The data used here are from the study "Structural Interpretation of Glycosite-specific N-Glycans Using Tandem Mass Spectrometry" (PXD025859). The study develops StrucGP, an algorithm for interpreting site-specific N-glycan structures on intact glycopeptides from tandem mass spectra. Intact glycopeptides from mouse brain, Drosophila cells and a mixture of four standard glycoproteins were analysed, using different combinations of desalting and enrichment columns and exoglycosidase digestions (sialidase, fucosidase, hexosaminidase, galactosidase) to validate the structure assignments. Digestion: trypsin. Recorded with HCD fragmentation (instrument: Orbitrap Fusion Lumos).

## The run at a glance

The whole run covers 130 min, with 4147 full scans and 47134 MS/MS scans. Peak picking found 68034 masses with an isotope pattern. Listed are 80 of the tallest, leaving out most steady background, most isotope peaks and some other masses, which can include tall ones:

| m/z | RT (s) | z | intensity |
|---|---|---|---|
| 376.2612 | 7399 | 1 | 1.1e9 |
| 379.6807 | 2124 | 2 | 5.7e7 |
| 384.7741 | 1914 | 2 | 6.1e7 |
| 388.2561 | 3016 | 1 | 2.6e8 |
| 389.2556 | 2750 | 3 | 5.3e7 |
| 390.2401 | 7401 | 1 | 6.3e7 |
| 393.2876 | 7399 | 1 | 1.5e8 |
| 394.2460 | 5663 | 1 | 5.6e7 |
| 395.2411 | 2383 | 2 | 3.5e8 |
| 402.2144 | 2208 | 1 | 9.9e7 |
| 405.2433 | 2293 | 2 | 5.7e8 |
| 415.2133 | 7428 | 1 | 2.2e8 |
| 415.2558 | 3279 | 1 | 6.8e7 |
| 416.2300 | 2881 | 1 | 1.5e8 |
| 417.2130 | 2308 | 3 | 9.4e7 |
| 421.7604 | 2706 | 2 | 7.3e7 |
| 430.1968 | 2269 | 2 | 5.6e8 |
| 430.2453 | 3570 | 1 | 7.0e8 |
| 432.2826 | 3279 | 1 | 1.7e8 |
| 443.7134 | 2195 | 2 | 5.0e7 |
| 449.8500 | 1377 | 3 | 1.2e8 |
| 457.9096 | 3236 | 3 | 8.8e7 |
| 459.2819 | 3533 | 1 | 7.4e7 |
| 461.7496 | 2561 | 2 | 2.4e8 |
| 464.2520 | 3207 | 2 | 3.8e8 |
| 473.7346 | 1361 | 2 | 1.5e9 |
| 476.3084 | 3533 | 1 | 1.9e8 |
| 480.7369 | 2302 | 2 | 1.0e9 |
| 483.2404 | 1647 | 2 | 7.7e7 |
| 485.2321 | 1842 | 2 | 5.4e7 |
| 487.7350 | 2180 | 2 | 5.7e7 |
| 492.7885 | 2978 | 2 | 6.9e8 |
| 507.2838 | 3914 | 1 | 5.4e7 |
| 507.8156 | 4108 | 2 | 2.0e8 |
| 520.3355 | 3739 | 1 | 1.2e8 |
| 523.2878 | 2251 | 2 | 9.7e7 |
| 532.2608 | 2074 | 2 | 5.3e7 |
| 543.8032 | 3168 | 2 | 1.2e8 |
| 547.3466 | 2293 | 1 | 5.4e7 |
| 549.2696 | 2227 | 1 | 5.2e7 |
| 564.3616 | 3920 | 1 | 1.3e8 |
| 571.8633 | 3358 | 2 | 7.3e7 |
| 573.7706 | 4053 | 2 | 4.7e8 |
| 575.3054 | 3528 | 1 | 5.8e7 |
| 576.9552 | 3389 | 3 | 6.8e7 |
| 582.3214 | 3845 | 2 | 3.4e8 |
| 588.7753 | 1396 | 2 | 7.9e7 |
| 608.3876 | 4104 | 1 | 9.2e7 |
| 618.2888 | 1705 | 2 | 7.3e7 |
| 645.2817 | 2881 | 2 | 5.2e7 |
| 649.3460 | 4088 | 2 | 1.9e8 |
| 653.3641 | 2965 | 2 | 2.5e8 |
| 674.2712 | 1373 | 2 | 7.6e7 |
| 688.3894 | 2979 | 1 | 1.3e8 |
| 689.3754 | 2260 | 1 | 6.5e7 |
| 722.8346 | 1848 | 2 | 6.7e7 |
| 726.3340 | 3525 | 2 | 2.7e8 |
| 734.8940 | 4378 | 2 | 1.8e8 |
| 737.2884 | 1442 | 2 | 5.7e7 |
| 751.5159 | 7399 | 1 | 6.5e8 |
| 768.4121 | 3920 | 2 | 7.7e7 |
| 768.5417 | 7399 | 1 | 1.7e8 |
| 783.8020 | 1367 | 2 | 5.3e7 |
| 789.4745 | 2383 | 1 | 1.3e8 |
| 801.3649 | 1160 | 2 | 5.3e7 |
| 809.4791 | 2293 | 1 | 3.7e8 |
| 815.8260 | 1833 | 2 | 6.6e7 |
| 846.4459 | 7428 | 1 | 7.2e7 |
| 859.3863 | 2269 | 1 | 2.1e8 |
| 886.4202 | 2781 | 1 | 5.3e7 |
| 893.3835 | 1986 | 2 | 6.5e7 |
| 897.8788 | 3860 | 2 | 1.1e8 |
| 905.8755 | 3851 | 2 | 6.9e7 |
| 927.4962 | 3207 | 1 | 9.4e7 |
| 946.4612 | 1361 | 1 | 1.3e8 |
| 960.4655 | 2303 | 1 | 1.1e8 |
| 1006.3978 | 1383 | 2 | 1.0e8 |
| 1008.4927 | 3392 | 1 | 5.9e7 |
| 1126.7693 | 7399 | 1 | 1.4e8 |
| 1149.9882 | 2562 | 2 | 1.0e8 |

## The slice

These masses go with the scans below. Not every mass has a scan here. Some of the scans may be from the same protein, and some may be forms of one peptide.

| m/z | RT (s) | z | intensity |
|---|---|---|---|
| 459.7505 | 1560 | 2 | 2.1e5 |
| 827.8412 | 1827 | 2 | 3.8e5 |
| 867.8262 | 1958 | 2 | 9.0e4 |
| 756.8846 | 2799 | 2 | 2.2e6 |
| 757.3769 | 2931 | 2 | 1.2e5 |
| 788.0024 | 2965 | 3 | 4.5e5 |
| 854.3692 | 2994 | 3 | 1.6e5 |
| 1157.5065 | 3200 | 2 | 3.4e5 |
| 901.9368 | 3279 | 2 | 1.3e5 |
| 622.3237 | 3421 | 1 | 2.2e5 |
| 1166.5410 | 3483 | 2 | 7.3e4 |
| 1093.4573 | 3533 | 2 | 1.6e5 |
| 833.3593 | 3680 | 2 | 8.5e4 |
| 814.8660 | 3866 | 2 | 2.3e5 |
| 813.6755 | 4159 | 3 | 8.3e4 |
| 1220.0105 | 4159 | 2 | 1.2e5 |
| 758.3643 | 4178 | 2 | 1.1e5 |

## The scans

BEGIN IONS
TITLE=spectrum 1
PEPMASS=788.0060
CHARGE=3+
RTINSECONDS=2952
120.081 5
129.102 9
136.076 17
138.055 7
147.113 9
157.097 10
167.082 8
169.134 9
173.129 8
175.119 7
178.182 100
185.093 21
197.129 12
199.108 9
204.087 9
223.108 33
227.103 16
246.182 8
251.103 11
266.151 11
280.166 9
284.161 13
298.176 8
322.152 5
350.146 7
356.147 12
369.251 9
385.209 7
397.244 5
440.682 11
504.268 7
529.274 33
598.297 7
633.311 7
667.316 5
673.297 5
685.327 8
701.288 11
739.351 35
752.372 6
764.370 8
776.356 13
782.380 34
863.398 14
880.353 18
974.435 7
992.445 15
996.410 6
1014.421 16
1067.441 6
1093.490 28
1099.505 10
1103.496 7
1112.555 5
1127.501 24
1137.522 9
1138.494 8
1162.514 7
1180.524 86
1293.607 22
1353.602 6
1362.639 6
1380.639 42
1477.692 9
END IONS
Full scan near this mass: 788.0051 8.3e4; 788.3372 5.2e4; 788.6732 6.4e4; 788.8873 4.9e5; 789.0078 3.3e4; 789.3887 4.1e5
First choice: SYTPDHPSELPEEPSS[Phospho]PQER (highly likely, 95%)
From: Microtubule-associated protein 2 (Map2, P20357)
Fragment assignments:
m/z 175.12: y1
m/z 529.27: y4
m/z 880.35: y7
m/z 440.68: y7^2+
m/z 251.10: b2
m/z 701.29: b6
m/z 1014.42: b9
m/z 1127.50: b10
m/z 1353.60: b12
m/z 598.30: y5-H3PO4
m/z 685.33: y6-H3PO4
m/z 782.38: y7-H3PO4
m/z 1137.52: y10-H3PO4
m/z 996.41: b9-H2O
m/z 223.11: a2
m/z 673.30: a6
m/z 1099.51: a10
m/z 322.15: internal HPS
m/z 350.15: internal PDH
m/z 356.15: internal PEE
m/z 136.08: immonium Y

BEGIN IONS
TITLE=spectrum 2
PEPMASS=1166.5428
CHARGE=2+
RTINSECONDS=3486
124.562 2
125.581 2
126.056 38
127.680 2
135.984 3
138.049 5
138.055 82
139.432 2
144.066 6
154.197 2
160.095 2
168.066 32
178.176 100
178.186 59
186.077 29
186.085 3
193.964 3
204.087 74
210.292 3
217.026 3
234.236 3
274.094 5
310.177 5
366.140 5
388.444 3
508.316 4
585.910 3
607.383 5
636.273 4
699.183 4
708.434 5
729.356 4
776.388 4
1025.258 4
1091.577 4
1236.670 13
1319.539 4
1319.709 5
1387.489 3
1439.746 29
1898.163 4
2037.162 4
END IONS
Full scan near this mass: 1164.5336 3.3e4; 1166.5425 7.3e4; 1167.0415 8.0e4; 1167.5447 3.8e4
First choice: WINDTVVVYK, glycosylated (about 1095 Da of glycan, composition uncertain) (highly likely, 90%)
From: Inactive dipeptidyl peptidase 10 (Dpp10, Q6NXK7)
Fragment assignments:
m/z 310.18: y2
m/z 508.32: y4
m/z 607.38: y5
m/z 708.43: y6
m/z 729.36: b6
m/z 138.06: ox HexNAc fragment
m/z 144.07: ox HexNAc fragment
m/z 168.07: ox HexNAc-2H2O
m/z 186.08: ox HexNAc-H2O
m/z 204.09: ox HexNAc
m/z 366.14: ox HexHexNAc
m/z 1236.67: Y0
m/z 1439.75: Y1

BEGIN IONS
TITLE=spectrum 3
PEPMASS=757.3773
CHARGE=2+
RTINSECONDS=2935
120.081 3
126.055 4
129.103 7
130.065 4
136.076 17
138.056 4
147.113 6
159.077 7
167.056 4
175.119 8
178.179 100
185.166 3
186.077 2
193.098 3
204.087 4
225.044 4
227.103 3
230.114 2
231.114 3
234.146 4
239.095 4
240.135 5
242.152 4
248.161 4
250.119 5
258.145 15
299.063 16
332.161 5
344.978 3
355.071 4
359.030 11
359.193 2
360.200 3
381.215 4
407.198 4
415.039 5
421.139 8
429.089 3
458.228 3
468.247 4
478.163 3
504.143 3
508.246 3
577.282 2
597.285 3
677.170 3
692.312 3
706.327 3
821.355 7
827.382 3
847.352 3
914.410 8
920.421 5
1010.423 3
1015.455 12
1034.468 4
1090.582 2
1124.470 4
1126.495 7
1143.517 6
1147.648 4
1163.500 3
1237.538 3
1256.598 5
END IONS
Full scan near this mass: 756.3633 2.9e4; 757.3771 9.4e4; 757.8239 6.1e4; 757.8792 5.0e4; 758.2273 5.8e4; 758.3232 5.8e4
First choice: TGVIQTSTEQ[Deamidated]SFSK (almost certain, 99%)
From: Microtubule-associated protein 2 (Map2, P20357)
Fragment assignments:
m/z 147.11: y1
m/z 234.15: y2
m/z 381.22: y3
m/z 468.25: y4
m/z 597.29: y5
m/z 827.38: y7
m/z 914.41: y8
m/z 1015.46: y9
m/z 1143.52: y10
m/z 1256.60: y11
m/z 159.08: b2
m/z 258.15: b3
m/z 129.10: y1-H2O
m/z 1126.50: y10-NH3
m/z 240.14: b3-H2O
m/z 120.08: immonium F

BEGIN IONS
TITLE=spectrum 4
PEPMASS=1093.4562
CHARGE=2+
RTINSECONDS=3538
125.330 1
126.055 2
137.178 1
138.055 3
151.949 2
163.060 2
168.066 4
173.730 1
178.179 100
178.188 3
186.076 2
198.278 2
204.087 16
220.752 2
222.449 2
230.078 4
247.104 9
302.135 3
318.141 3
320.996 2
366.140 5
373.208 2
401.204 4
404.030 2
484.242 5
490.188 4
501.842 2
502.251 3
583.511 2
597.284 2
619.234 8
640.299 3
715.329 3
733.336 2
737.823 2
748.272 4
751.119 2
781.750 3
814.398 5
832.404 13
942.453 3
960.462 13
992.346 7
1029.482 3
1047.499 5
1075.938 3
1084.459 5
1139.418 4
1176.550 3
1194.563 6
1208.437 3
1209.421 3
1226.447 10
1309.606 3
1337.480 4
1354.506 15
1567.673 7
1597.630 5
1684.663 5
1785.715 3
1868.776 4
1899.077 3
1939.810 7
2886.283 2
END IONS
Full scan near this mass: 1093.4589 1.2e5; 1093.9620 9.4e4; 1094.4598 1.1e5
First choice: VSDVTSSGVQSFDEEEGDANN (almost certain, 99%)
From: Protein FAM131B (Fam131b, Q3TY60)
Fragment assignments:
m/z 247.10: y2
m/z 318.14: y3
m/z 490.19: y5
m/z 619.23: y6
m/z 748.27: y7
m/z 992.35: y9
m/z 1139.42: y10
m/z 1226.45: y11
m/z 1354.51: y12
m/z 1597.63: y15
m/z 1684.66: y16
m/z 1785.72: y17
m/z 302.14: b3
m/z 401.20: b4
m/z 502.25: b5
m/z 733.34: b8
m/z 832.40: b9
m/z 960.46: b10
m/z 1047.50: b11
m/z 1194.56: b12
m/z 1309.61: b13
m/z 1567.67: b15
m/z 1868.78: b18
m/z 1939.81: b19
m/z 230.08: y2-NH3
m/z 1208.44: y11-H2O
m/z 1209.42: y11-NH3
m/z 1337.48: y12-NH3
m/z 484.24: b5-H2O
m/z 715.33: b8-H2O
m/z 814.40: b9-H2O
m/z 942.45: b10-H2O
m/z 1029.48: b11-H2O
m/z 1176.55: b12-H2O
m/z 373.21: a4
m/z 1084.46: precursor-H2O^2+

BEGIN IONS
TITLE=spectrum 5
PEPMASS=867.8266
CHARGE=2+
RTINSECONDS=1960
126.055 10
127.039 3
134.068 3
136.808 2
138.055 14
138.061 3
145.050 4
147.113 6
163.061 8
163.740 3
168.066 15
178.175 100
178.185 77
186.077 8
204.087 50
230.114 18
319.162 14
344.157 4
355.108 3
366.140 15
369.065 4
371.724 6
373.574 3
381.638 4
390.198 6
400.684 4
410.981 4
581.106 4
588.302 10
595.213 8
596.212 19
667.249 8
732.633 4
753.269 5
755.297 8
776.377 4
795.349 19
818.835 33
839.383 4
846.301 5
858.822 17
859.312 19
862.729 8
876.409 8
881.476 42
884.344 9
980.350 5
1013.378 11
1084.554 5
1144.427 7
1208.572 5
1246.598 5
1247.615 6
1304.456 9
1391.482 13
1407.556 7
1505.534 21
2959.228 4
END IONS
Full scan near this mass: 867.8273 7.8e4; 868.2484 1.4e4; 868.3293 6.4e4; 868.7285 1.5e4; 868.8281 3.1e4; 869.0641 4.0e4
First choice: TQNSC[Carbamidomethyl]MEES[Phospho]PTAGDK (almost certain, 99%)
From: Isoform 2 of Sodium/potassium/calcium exchanger 2 (Slc24a2, Q8BUN9-2)
Fragment assignments:
m/z 147.11: y1
m/z 319.16: y3
m/z 390.20: y4
m/z 588.30: y6
m/z 755.30: y7
m/z 884.34: y8
m/z 1013.38: y9
m/z 1144.43: y10
m/z 1304.46: y11
m/z 1391.48: y12
m/z 1505.53: y13
m/z 753.27: y13^2+
m/z 230.11: b2
m/z 344.16: b3
m/z 980.35: b8
m/z 1407.56: y13-H3PO4
m/z 818.84: precursor-H3PO4^2+
m/z 858.82: precursor-H2O^2+
m/z 859.31: precursor-NH3^2+

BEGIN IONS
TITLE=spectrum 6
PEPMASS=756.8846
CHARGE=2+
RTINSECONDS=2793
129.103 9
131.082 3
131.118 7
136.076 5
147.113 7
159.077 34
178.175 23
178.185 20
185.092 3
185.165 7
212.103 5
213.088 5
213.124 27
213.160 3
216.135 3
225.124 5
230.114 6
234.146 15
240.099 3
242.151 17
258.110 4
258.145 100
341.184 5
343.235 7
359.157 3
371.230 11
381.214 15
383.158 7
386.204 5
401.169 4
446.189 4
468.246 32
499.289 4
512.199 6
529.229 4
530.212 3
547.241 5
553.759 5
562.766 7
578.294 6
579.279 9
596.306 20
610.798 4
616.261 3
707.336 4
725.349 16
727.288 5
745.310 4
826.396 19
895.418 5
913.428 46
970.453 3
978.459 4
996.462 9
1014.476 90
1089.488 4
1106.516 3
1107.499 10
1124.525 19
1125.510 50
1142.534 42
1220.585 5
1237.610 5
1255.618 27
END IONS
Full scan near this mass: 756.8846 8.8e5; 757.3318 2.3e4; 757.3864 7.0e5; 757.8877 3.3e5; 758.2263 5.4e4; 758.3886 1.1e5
Against scan 3, this peptide measures about 0.99 Da lighter. Recurring here: that scan's b2, b3, y1, y2, y3 and y4. Shifted by that mass: scan 3's y5 to 596.31, y7 to 826.40, y8 to 913.43, y9 to 1014.48, y10 to 1142.53.
First choice: TGVIQTSTEQSFSK (almost certain, 99%)
From: Microtubule-associated protein 2 (Map2, P20357)
Fragment assignments:
m/z 147.11: y1
m/z 234.15: y2
m/z 381.21: y3
m/z 468.25: y4
m/z 596.31: y5
m/z 725.35: y6
m/z 826.40: y7
m/z 913.43: y8
m/z 1014.48: y9
m/z 1142.53: y10
m/z 1255.62: y11
m/z 159.08: b2
m/z 258.15: b3
m/z 371.23: b4
m/z 499.29: b5
m/z 129.10: y1-H2O
m/z 216.14: y2-H2O
m/z 578.29: y5-H2O
m/z 579.28: y5-NH3
m/z 707.34: y6-H2O
m/z 895.42: y8-H2O
m/z 996.46: y9-H2O
m/z 1124.53: y10-H2O
m/z 1125.51: y10-NH3
m/z 562.77: y10-H2O^2+
m/z 1237.61: y11-H2O
m/z 131.08: a2
m/z 343.24: a4
m/z 185.17: internal VI-CO
m/z 212.10: internal QT-H2O
m/z 213.16: internal VI
m/z 230.11: internal QT
m/z 240.10: internal EQ-H2O
m/z 242.15: internal IQ
m/z 258.11: internal EQ
m/z 359.16: internal TEQ
m/z 446.19: internal STEQ

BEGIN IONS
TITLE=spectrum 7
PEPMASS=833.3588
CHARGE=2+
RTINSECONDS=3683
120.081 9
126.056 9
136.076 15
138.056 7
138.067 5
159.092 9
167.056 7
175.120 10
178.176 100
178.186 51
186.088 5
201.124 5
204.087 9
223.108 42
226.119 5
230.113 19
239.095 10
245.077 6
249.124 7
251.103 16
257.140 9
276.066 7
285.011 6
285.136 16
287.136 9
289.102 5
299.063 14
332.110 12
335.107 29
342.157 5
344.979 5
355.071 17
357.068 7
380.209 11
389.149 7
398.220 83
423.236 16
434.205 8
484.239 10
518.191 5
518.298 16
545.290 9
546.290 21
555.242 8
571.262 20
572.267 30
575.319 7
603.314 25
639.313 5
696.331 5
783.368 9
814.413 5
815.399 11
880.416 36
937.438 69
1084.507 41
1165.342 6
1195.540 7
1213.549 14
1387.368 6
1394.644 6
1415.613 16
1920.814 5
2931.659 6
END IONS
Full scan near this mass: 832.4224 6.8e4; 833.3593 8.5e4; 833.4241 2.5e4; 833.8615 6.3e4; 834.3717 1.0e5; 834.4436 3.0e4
First choice: SYSDEFGPSGTDFTR (almost certain, 99%)
From: Ras/Rap GTPase-activating protein SynGAP (Syngap1, F6SEU4)
Fragment assignments:
m/z 175.12: y1
m/z 423.24: y3
m/z 639.31: y5
m/z 696.33: y6
m/z 783.37: y7
m/z 880.42: y8
m/z 937.44: y9
m/z 1084.51: y10
m/z 1213.55: y11
m/z 1415.61: y13
m/z 251.10: b2
m/z 1195.54: y11-H2O
m/z 223.11: a2
m/z 332.11: internal SDE
m/z 120.08: immonium F
m/z 136.08: immonium Y

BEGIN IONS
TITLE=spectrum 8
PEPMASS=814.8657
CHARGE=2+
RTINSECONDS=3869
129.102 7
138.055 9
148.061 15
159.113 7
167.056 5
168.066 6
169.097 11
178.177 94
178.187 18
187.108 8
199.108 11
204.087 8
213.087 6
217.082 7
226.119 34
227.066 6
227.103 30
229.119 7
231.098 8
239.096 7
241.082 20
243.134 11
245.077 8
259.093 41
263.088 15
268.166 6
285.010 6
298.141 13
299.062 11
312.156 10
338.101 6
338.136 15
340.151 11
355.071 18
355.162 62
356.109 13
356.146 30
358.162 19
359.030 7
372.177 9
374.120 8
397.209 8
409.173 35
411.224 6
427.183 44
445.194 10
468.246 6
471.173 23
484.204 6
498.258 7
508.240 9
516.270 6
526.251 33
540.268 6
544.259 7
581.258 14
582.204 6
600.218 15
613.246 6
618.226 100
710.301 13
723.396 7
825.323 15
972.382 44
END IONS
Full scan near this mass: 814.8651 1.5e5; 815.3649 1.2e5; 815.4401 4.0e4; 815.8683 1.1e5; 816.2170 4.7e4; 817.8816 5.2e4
First choice: EEVSVLPQEPEEDE (almost certain, 99%)
From: Inactive dipeptidyl peptidase 10 (Dpp10, Q6NXK7)
Fragment assignments:
m/z 148.06: y1
m/z 263.09: y2
m/z 618.23: y5
m/z 972.38: y8
m/z 259.09: b2
m/z 358.16: b3
m/z 445.19: b4
m/z 544.26: b5
m/z 245.08: y2-H2O
m/z 374.12: y3-H2O
m/z 600.22: y5-H2O
m/z 241.08: b2-H2O
m/z 340.15: b3-H2O
m/z 427.18: b4-H2O
m/z 526.25: b5-H2O
m/z 231.10: a2
m/z 516.27: a5
m/z 338.14: internal EPE-H2O
m/z 355.16: internal PQE
m/z 356.15: internal EPE
m/z 468.25: internal LPQE
m/z 471.17: internal PEED
m/z 484.20: internal QEPE
m/z 581.26: internal PQEPE
m/z 710.30: internal PQEPEE

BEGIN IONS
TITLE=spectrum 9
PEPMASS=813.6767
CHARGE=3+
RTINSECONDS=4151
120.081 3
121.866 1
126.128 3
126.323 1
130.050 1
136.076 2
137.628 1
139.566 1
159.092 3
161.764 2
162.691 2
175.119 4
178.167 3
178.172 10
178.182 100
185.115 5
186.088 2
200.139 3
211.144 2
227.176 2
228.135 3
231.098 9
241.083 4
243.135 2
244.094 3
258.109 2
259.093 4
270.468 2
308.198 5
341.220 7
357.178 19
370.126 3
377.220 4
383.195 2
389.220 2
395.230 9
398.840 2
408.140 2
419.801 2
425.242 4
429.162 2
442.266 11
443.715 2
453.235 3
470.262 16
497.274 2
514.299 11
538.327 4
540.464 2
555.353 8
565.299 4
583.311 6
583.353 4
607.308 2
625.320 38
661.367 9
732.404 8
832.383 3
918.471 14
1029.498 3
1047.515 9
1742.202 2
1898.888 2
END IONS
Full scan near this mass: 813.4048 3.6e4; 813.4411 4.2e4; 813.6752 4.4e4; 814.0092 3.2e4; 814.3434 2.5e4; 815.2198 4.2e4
First choice: EEEEENDDDSSLEGEAFPLER (highly likely, 90%)
From: Striatin-interacting protein 1 (Strip1, Q8C079)
Fragment assignments:
m/z 175.12: y1
m/z 514.30: y4
m/z 661.37: y5
m/z 732.40: y6
m/z 918.47: y8
m/z 1047.52: y9
m/z 259.09: b2
m/z 497.27: y4-NH3
m/z 1029.50: y9-H2O
m/z 241.08: b2-H2O
m/z 370.13: b3-H2O
m/z 231.10: a2
m/z 258.11: internal GEA
m/z 120.08: immonium F

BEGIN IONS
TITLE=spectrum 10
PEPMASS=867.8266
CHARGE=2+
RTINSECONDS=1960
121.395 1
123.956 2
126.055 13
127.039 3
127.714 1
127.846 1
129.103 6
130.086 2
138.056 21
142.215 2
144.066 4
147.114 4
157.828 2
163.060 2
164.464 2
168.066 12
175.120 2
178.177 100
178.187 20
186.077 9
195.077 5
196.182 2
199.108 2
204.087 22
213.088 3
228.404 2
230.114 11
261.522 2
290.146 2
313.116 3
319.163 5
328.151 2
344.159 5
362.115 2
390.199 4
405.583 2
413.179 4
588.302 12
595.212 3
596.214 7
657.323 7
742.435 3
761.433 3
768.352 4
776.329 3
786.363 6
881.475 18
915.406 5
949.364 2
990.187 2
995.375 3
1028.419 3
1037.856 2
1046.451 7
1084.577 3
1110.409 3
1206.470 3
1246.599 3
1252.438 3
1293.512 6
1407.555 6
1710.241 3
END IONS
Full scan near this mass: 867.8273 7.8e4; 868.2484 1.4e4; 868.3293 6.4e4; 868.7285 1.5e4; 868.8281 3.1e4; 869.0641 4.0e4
Same precursor as scan 5 and at about the same time. Recurring here: that scan's b2, b3, y1, y3, y4 and y6.
First choice: TQNSC[Carbamidomethyl]MEES[Phospho]PTAGDK (almost certain, 99%)
From: Isoform 2 of Sodium/potassium/calcium exchanger 2 (Slc24a2, Q8BUN9-2)
Fragment assignments:
m/z 147.11: y1
m/z 319.16: y3
m/z 390.20: y4
m/z 588.30: y6
m/z 230.11: b2
m/z 344.16: b3
m/z 129.10: y1-H2O
m/z 130.09: y1-NH3
m/z 657.32: y7-H3PO4
m/z 786.36: y8-H3PO4
m/z 915.41: y9-H3PO4
m/z 995.38: y9-H2O
m/z 1046.45: y10-H3PO4
m/z 1293.51: y12-H3PO4
m/z 1407.56: y13-H3PO4
m/z 213.09: b2-NH3
m/z 413.18: b4-H2O
m/z 362.12: internal NSC[Carbamidomethyl]

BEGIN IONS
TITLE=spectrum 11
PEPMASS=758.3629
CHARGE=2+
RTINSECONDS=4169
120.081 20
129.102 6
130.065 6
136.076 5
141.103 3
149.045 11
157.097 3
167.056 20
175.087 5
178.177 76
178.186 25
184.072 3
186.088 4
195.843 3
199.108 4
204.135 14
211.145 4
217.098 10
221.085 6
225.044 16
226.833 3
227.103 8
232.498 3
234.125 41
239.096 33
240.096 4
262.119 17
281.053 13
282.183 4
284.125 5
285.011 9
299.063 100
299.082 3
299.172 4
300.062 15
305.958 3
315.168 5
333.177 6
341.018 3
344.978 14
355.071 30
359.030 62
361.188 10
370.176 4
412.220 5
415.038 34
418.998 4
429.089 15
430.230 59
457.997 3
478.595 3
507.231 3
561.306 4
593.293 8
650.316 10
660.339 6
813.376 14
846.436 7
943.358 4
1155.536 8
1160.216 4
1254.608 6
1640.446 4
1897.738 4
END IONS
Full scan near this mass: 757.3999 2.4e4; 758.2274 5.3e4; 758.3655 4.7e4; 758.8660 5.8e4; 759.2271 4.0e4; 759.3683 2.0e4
First choice: NFVDNLYGYPEGK (almost certain, 99%)
From: Neuroligin-2 (Nlgn2, Q69ZK9) (or a close relative)
Fragment assignments:
m/z 204.14: y2
m/z 333.18: y3
m/z 430.23: y4
m/z 593.29: y5
m/z 650.32: y6
m/z 813.38: y7
m/z 1155.54: y10
m/z 1254.61: y11
m/z 262.12: b2
m/z 361.19: b3
m/z 129.10: y1-H2O
m/z 315.17: y3-H2O
m/z 412.22: y4-H2O
m/z 234.13: a2
m/z 284.13: internal PEG
m/z 120.08: immonium F
m/z 136.08: immonium Y

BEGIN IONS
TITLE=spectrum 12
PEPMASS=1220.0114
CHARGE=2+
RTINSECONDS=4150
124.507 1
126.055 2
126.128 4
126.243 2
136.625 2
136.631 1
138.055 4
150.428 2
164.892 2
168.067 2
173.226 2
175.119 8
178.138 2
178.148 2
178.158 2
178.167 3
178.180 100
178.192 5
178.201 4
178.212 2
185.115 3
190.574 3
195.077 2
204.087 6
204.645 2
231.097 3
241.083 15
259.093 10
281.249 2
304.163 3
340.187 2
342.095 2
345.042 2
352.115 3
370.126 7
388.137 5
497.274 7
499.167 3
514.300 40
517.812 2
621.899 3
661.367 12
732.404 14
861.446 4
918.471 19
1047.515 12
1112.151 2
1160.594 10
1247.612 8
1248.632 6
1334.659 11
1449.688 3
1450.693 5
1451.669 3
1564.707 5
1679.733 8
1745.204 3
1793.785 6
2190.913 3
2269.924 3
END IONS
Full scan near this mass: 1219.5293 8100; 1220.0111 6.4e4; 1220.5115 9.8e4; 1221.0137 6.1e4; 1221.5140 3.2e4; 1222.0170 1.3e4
The same neutral mass as scan 9, in a different charge state and at about the same time. Shared peaks include scan 9's b2, y1, y4, y5, y6, y8 and y9.
First choice: EEEEENDDDSSLEGEAFPLER (almost certain, 99%)
From: Striatin-interacting protein 1 (Strip1, Q8C079)
Fragment assignments:
m/z 175.12: y1
m/z 304.16: y2
m/z 514.30: y4
m/z 661.37: y5
m/z 732.40: y6
m/z 861.45: y7
m/z 918.47: y8
m/z 1047.52: y9
m/z 1160.59: y10
m/z 1334.66: y12
m/z 1449.69: y13
m/z 1564.71: y14
m/z 1679.73: y15
m/z 1793.79: y16
m/z 259.09: b2
m/z 388.14: b3
m/z 497.27: y4-NH3
m/z 241.08: b2-H2O
m/z 370.13: b3-H2O
m/z 499.17: b4-H2O
m/z 231.10: a2
m/z 340.19: internal PLE
m/z 1450.69: y13 M+1

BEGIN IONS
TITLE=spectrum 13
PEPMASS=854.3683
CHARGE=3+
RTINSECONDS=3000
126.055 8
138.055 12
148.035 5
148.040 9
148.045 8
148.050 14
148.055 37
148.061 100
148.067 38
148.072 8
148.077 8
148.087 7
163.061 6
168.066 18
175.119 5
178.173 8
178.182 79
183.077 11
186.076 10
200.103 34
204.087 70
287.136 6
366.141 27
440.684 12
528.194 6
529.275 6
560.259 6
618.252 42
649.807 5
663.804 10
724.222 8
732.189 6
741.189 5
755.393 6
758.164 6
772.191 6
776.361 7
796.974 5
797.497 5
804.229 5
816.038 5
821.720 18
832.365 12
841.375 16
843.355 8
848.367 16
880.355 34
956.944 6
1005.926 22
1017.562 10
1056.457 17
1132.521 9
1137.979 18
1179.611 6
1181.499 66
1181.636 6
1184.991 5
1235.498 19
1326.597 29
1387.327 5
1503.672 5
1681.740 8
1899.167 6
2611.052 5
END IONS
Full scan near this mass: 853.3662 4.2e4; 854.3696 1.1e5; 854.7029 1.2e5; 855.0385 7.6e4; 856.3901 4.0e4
Against scan 1, the neutral mass is about 199.09 Da heavier. Shared peaks include that scan's y1, y4, y7 and y7^2+. Moved by the same mass: scan 1's b10 to 1326.60 (b12 here).
First choice: AQSYTPDHPSELPEEPSS[Phospho]PQER (more likely than not, 75%); alternatively AQSYTPDHPSELPEEPS[Phospho]SPQER (less likely, 10%)
From: Microtubule-associated protein 2 (Map2, P20357)
Fragment assignments for the first candidate:
m/z 175.12: y1
m/z 529.28: y4
m/z 880.36: y7
m/z 440.68: y7^2+
m/z 1235.50: y10
m/z 618.25: y10^2+
m/z 1005.93: y17^2+
m/z 1056.46: y18^2+
m/z 1137.98: y19^2+
m/z 1181.50: y20^2+
m/z 200.10: b2
m/z 287.14: b3
m/z 1326.60: b12
m/z 663.80: b12^2+
m/z 1681.74: b15
m/z 841.38: b15^2+
m/z 956.94: y17-H3PO4^2+
m/z 1132.52: y20-H3PO4^2+
m/z 183.08: b2-NH3
m/z 832.37: b15-H2O^2+
m/z 1184.99: b21-H2O^2+
m/z 848.37: precursor-H2O^3+

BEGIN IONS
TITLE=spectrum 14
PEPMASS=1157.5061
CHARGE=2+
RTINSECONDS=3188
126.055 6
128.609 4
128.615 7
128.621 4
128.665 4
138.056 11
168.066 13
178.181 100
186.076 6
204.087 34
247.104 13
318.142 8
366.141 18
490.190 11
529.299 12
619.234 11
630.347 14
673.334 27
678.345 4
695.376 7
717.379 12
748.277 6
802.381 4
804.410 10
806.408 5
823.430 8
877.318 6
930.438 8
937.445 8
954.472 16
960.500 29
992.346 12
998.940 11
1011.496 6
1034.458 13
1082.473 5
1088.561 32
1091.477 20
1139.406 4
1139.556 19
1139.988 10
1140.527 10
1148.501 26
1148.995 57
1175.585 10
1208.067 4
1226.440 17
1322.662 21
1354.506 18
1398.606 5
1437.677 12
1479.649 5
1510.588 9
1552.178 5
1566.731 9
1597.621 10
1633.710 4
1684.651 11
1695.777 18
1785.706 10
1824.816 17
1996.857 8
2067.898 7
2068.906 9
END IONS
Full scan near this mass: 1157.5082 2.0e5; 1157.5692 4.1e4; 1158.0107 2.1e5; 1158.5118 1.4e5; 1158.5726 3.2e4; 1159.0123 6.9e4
Compared with scan 4, this peptide measures about 128.10 Da heavier. Shared peaks include scan 4's y7, y9, y10, y11, y12, y15, y16 and y17. Shifted by that mass: scan 4's b4 to 529.30 (b5 here), b5 to 630.35 (b6 here), b9 to 960.50 (b10 here), b10 to 1088.56 (b11 here), b11 to 1175.59 (b12 here).
First choice: KVSDVTSSGVQSFDEEEGDANN (almost certain, 99%)
From: Protein FAM131B (Fam131b, Q3TY60)
Fragment assignments:
m/z 247.10: y2
m/z 318.14: y3
m/z 490.19: y5
m/z 619.23: y6
m/z 748.28: y7
m/z 877.32: y8
m/z 992.35: y9
m/z 1139.41: y10
m/z 1226.44: y11
m/z 1354.51: y12
m/z 1510.59: y14
m/z 1597.62: y15
m/z 1684.65: y16
m/z 1785.71: y17
m/z 529.30: b5
m/z 630.35: b6
m/z 717.38: b7
m/z 804.41: b8
m/z 960.50: b10
m/z 1088.56: b11
m/z 1175.59: b12
m/z 1322.66: b13
m/z 1437.68: b14
m/z 1566.73: b15
m/z 1695.78: b16
m/z 1824.82: b17
m/z 1996.86: b19
m/z 998.94: b19^2+
m/z 2067.90: b20
m/z 1034.46: b20^2+
m/z 1091.48: b21^2+
m/z 1082.47: b21-H2O^2+
m/z 1148.50: precursor-H2O^2+
m/z 1149.00: precursor-NH3^2+
m/z 2068.91: b20 M+1

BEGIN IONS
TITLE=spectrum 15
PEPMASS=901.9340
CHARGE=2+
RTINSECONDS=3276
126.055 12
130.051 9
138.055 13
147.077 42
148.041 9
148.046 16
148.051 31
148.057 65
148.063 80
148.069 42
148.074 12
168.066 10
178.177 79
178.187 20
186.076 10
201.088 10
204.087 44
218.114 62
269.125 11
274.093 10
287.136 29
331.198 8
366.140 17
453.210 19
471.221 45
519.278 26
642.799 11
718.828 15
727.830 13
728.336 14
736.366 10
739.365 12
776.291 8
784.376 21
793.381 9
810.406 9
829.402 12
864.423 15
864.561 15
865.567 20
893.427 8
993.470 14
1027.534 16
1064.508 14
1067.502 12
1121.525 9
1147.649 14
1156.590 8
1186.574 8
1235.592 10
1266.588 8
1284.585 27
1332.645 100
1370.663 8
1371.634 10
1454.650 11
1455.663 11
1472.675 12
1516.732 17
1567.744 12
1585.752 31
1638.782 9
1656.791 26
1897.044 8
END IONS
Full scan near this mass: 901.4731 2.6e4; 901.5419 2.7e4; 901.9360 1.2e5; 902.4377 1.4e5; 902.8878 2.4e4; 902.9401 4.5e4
First choice: ASQPSPPAQEAGYSTLAQ (almost certain, 99%)
From: Microtubule-associated protein 2 (Map2, P20357)
Fragment assignments:
m/z 147.08: y1
m/z 218.11: y2
m/z 331.20: y3
m/z 519.28: y5
m/z 739.37: y7
m/z 810.41: y8
m/z 1067.50: y10
m/z 1235.59: y12
m/z 1332.65: y13
m/z 1516.73: y15
m/z 287.14: b3
m/z 471.22: b5
m/z 736.37: b8
m/z 864.42: b9
m/z 993.47: b10
m/z 1064.51: b11
m/z 1121.53: b12
m/z 1284.59: b13
m/z 1472.68: b15
m/z 1585.75: b16
m/z 1656.79: b17
m/z 130.05: y1-NH3
m/z 201.09: y2-NH3
m/z 793.38: y8-NH3
m/z 269.13: b3-H2O
m/z 453.21: b5-H2O
m/z 1266.59: b13-H2O
m/z 1454.65: b15-H2O
m/z 1567.74: b16-H2O
m/z 1638.78: b17-H2O
m/z 893.43: precursor-NH3^2+
m/z 1455.66: b15-H2O M+1

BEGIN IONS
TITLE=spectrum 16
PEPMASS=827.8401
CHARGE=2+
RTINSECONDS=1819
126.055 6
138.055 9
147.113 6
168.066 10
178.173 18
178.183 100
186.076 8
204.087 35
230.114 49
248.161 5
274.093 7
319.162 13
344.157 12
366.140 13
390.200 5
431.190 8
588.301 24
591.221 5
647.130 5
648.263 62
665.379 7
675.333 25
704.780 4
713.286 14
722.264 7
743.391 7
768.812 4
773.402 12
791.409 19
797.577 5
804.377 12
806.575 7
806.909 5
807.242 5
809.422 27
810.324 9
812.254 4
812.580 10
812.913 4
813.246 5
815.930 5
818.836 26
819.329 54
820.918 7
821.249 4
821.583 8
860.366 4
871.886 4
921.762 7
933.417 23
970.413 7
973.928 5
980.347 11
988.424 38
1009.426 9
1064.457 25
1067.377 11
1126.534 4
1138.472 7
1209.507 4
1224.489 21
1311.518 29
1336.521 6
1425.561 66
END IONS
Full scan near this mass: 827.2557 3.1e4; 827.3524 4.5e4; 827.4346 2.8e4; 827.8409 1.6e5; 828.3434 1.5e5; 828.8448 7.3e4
Compared with scan 5, the neutral mass is about 79.97 Da lighter. The peaks in common include scan 5's b2, b3, b8, y1, y3, y4 and y6. Shifted by that mass: scan 5's y7 to 675.33, y8 to 804.38, y9 to 933.42, y10 to 1064.46, y11 to 1224.49.
First choice: TQNSC[Carbamidomethyl]MEESPTAGDK (almost certain, 99%)
From: Isoform 2 of Sodium/potassium/calcium exchanger 2 (Slc24a2, Q8BUN9-2)
Fragment assignments:
m/z 147.11: y1
m/z 319.16: y3
m/z 390.20: y4
m/z 588.30: y6
m/z 675.33: y7
m/z 804.38: y8
m/z 933.42: y9
m/z 1064.46: y10
m/z 1224.49: y11
m/z 1311.52: y12
m/z 1425.56: y13
m/z 713.29: y13^2+
m/z 230.11: b2
m/z 344.16: b3
m/z 431.19: b4
m/z 591.22: b5
m/z 722.26: b6
m/z 980.35: b8
m/z 1067.38: b9
m/z 1336.52: b12
m/z 704.78: y13-NH3^2+
m/z 768.81: y14-NH3^2+
m/z 818.84: precursor-H2O^2+
m/z 819.33: precursor-NH3^2+

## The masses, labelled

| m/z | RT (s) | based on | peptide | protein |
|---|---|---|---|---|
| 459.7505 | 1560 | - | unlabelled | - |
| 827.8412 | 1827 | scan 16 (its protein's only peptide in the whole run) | TQNSC[Carbamidomethyl]MEESPTAGDK | Slc24a2 (rests on one peptide) |
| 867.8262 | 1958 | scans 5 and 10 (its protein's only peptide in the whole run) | TQNSC[Carbamidomethyl]MEES[Phospho]PTAGDK | Slc24a2 (rests on one peptide) |
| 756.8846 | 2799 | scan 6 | TGVIQTSTEQSFSK | Map2 |
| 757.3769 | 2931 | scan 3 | TGVIQTSTEQ[Deamidated]SFSK | Map2 |
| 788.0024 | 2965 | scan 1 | SYTPDHPSELPEEPSS[Phospho]PQER | Map2 |
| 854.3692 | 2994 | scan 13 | AQSYTPDHPSELPEEPSS[Phospho]PQER (site uncertain) | Map2 |
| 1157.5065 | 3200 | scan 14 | KVSDVTSSGVQSFDEEEGDANN | Fam131b |
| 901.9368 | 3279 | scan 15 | ASQPSPPAQEAGYSTLAQ | Map2 |
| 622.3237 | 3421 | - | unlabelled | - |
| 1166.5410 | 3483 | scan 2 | WINDTVVVYK, glycosylated (about 1095 Da of glycan, composition uncertain) | Dpp10 |
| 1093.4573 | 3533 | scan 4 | VSDVTSSGVQSFDEEEGDANN | Fam131b |
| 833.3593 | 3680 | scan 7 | SYSDEFGPSGTDFTR | Syngap1 |
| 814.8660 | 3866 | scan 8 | EEVSVLPQEPEEDE | Dpp10 |
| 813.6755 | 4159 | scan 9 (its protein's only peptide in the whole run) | EEEEENDDDSSLEGEAFPLER | Strip1 (rests on one peptide) |
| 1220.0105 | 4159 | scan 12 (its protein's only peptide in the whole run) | EEEEENDDDSSLEGEAFPLER | Strip1 (rests on one peptide) |
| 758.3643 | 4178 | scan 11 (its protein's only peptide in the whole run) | NFVDNLYGYPEGK | Nlgn2 (or a close relative) (rests on one peptide) |

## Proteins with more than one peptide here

- Scans 1, 3, 6, 13 and 15: 4 peptides of Microtubule-associated protein 2 (Map2, P20357). These scans cover residues 466-479 and 622-659 of its 1828 residues.
- Scans 2 and 8: 2 peptides of Inactive dipeptidyl peptidase 10 (Dpp10, Q6NXK7). These scans cover residues 89-98 and 784-797 of its 797 residues.
- Scans 4 and 14: 2 peptides of Protein FAM131B (Fam131b, Q3TY60). These scans cover residues 311-332 of its 332 residues.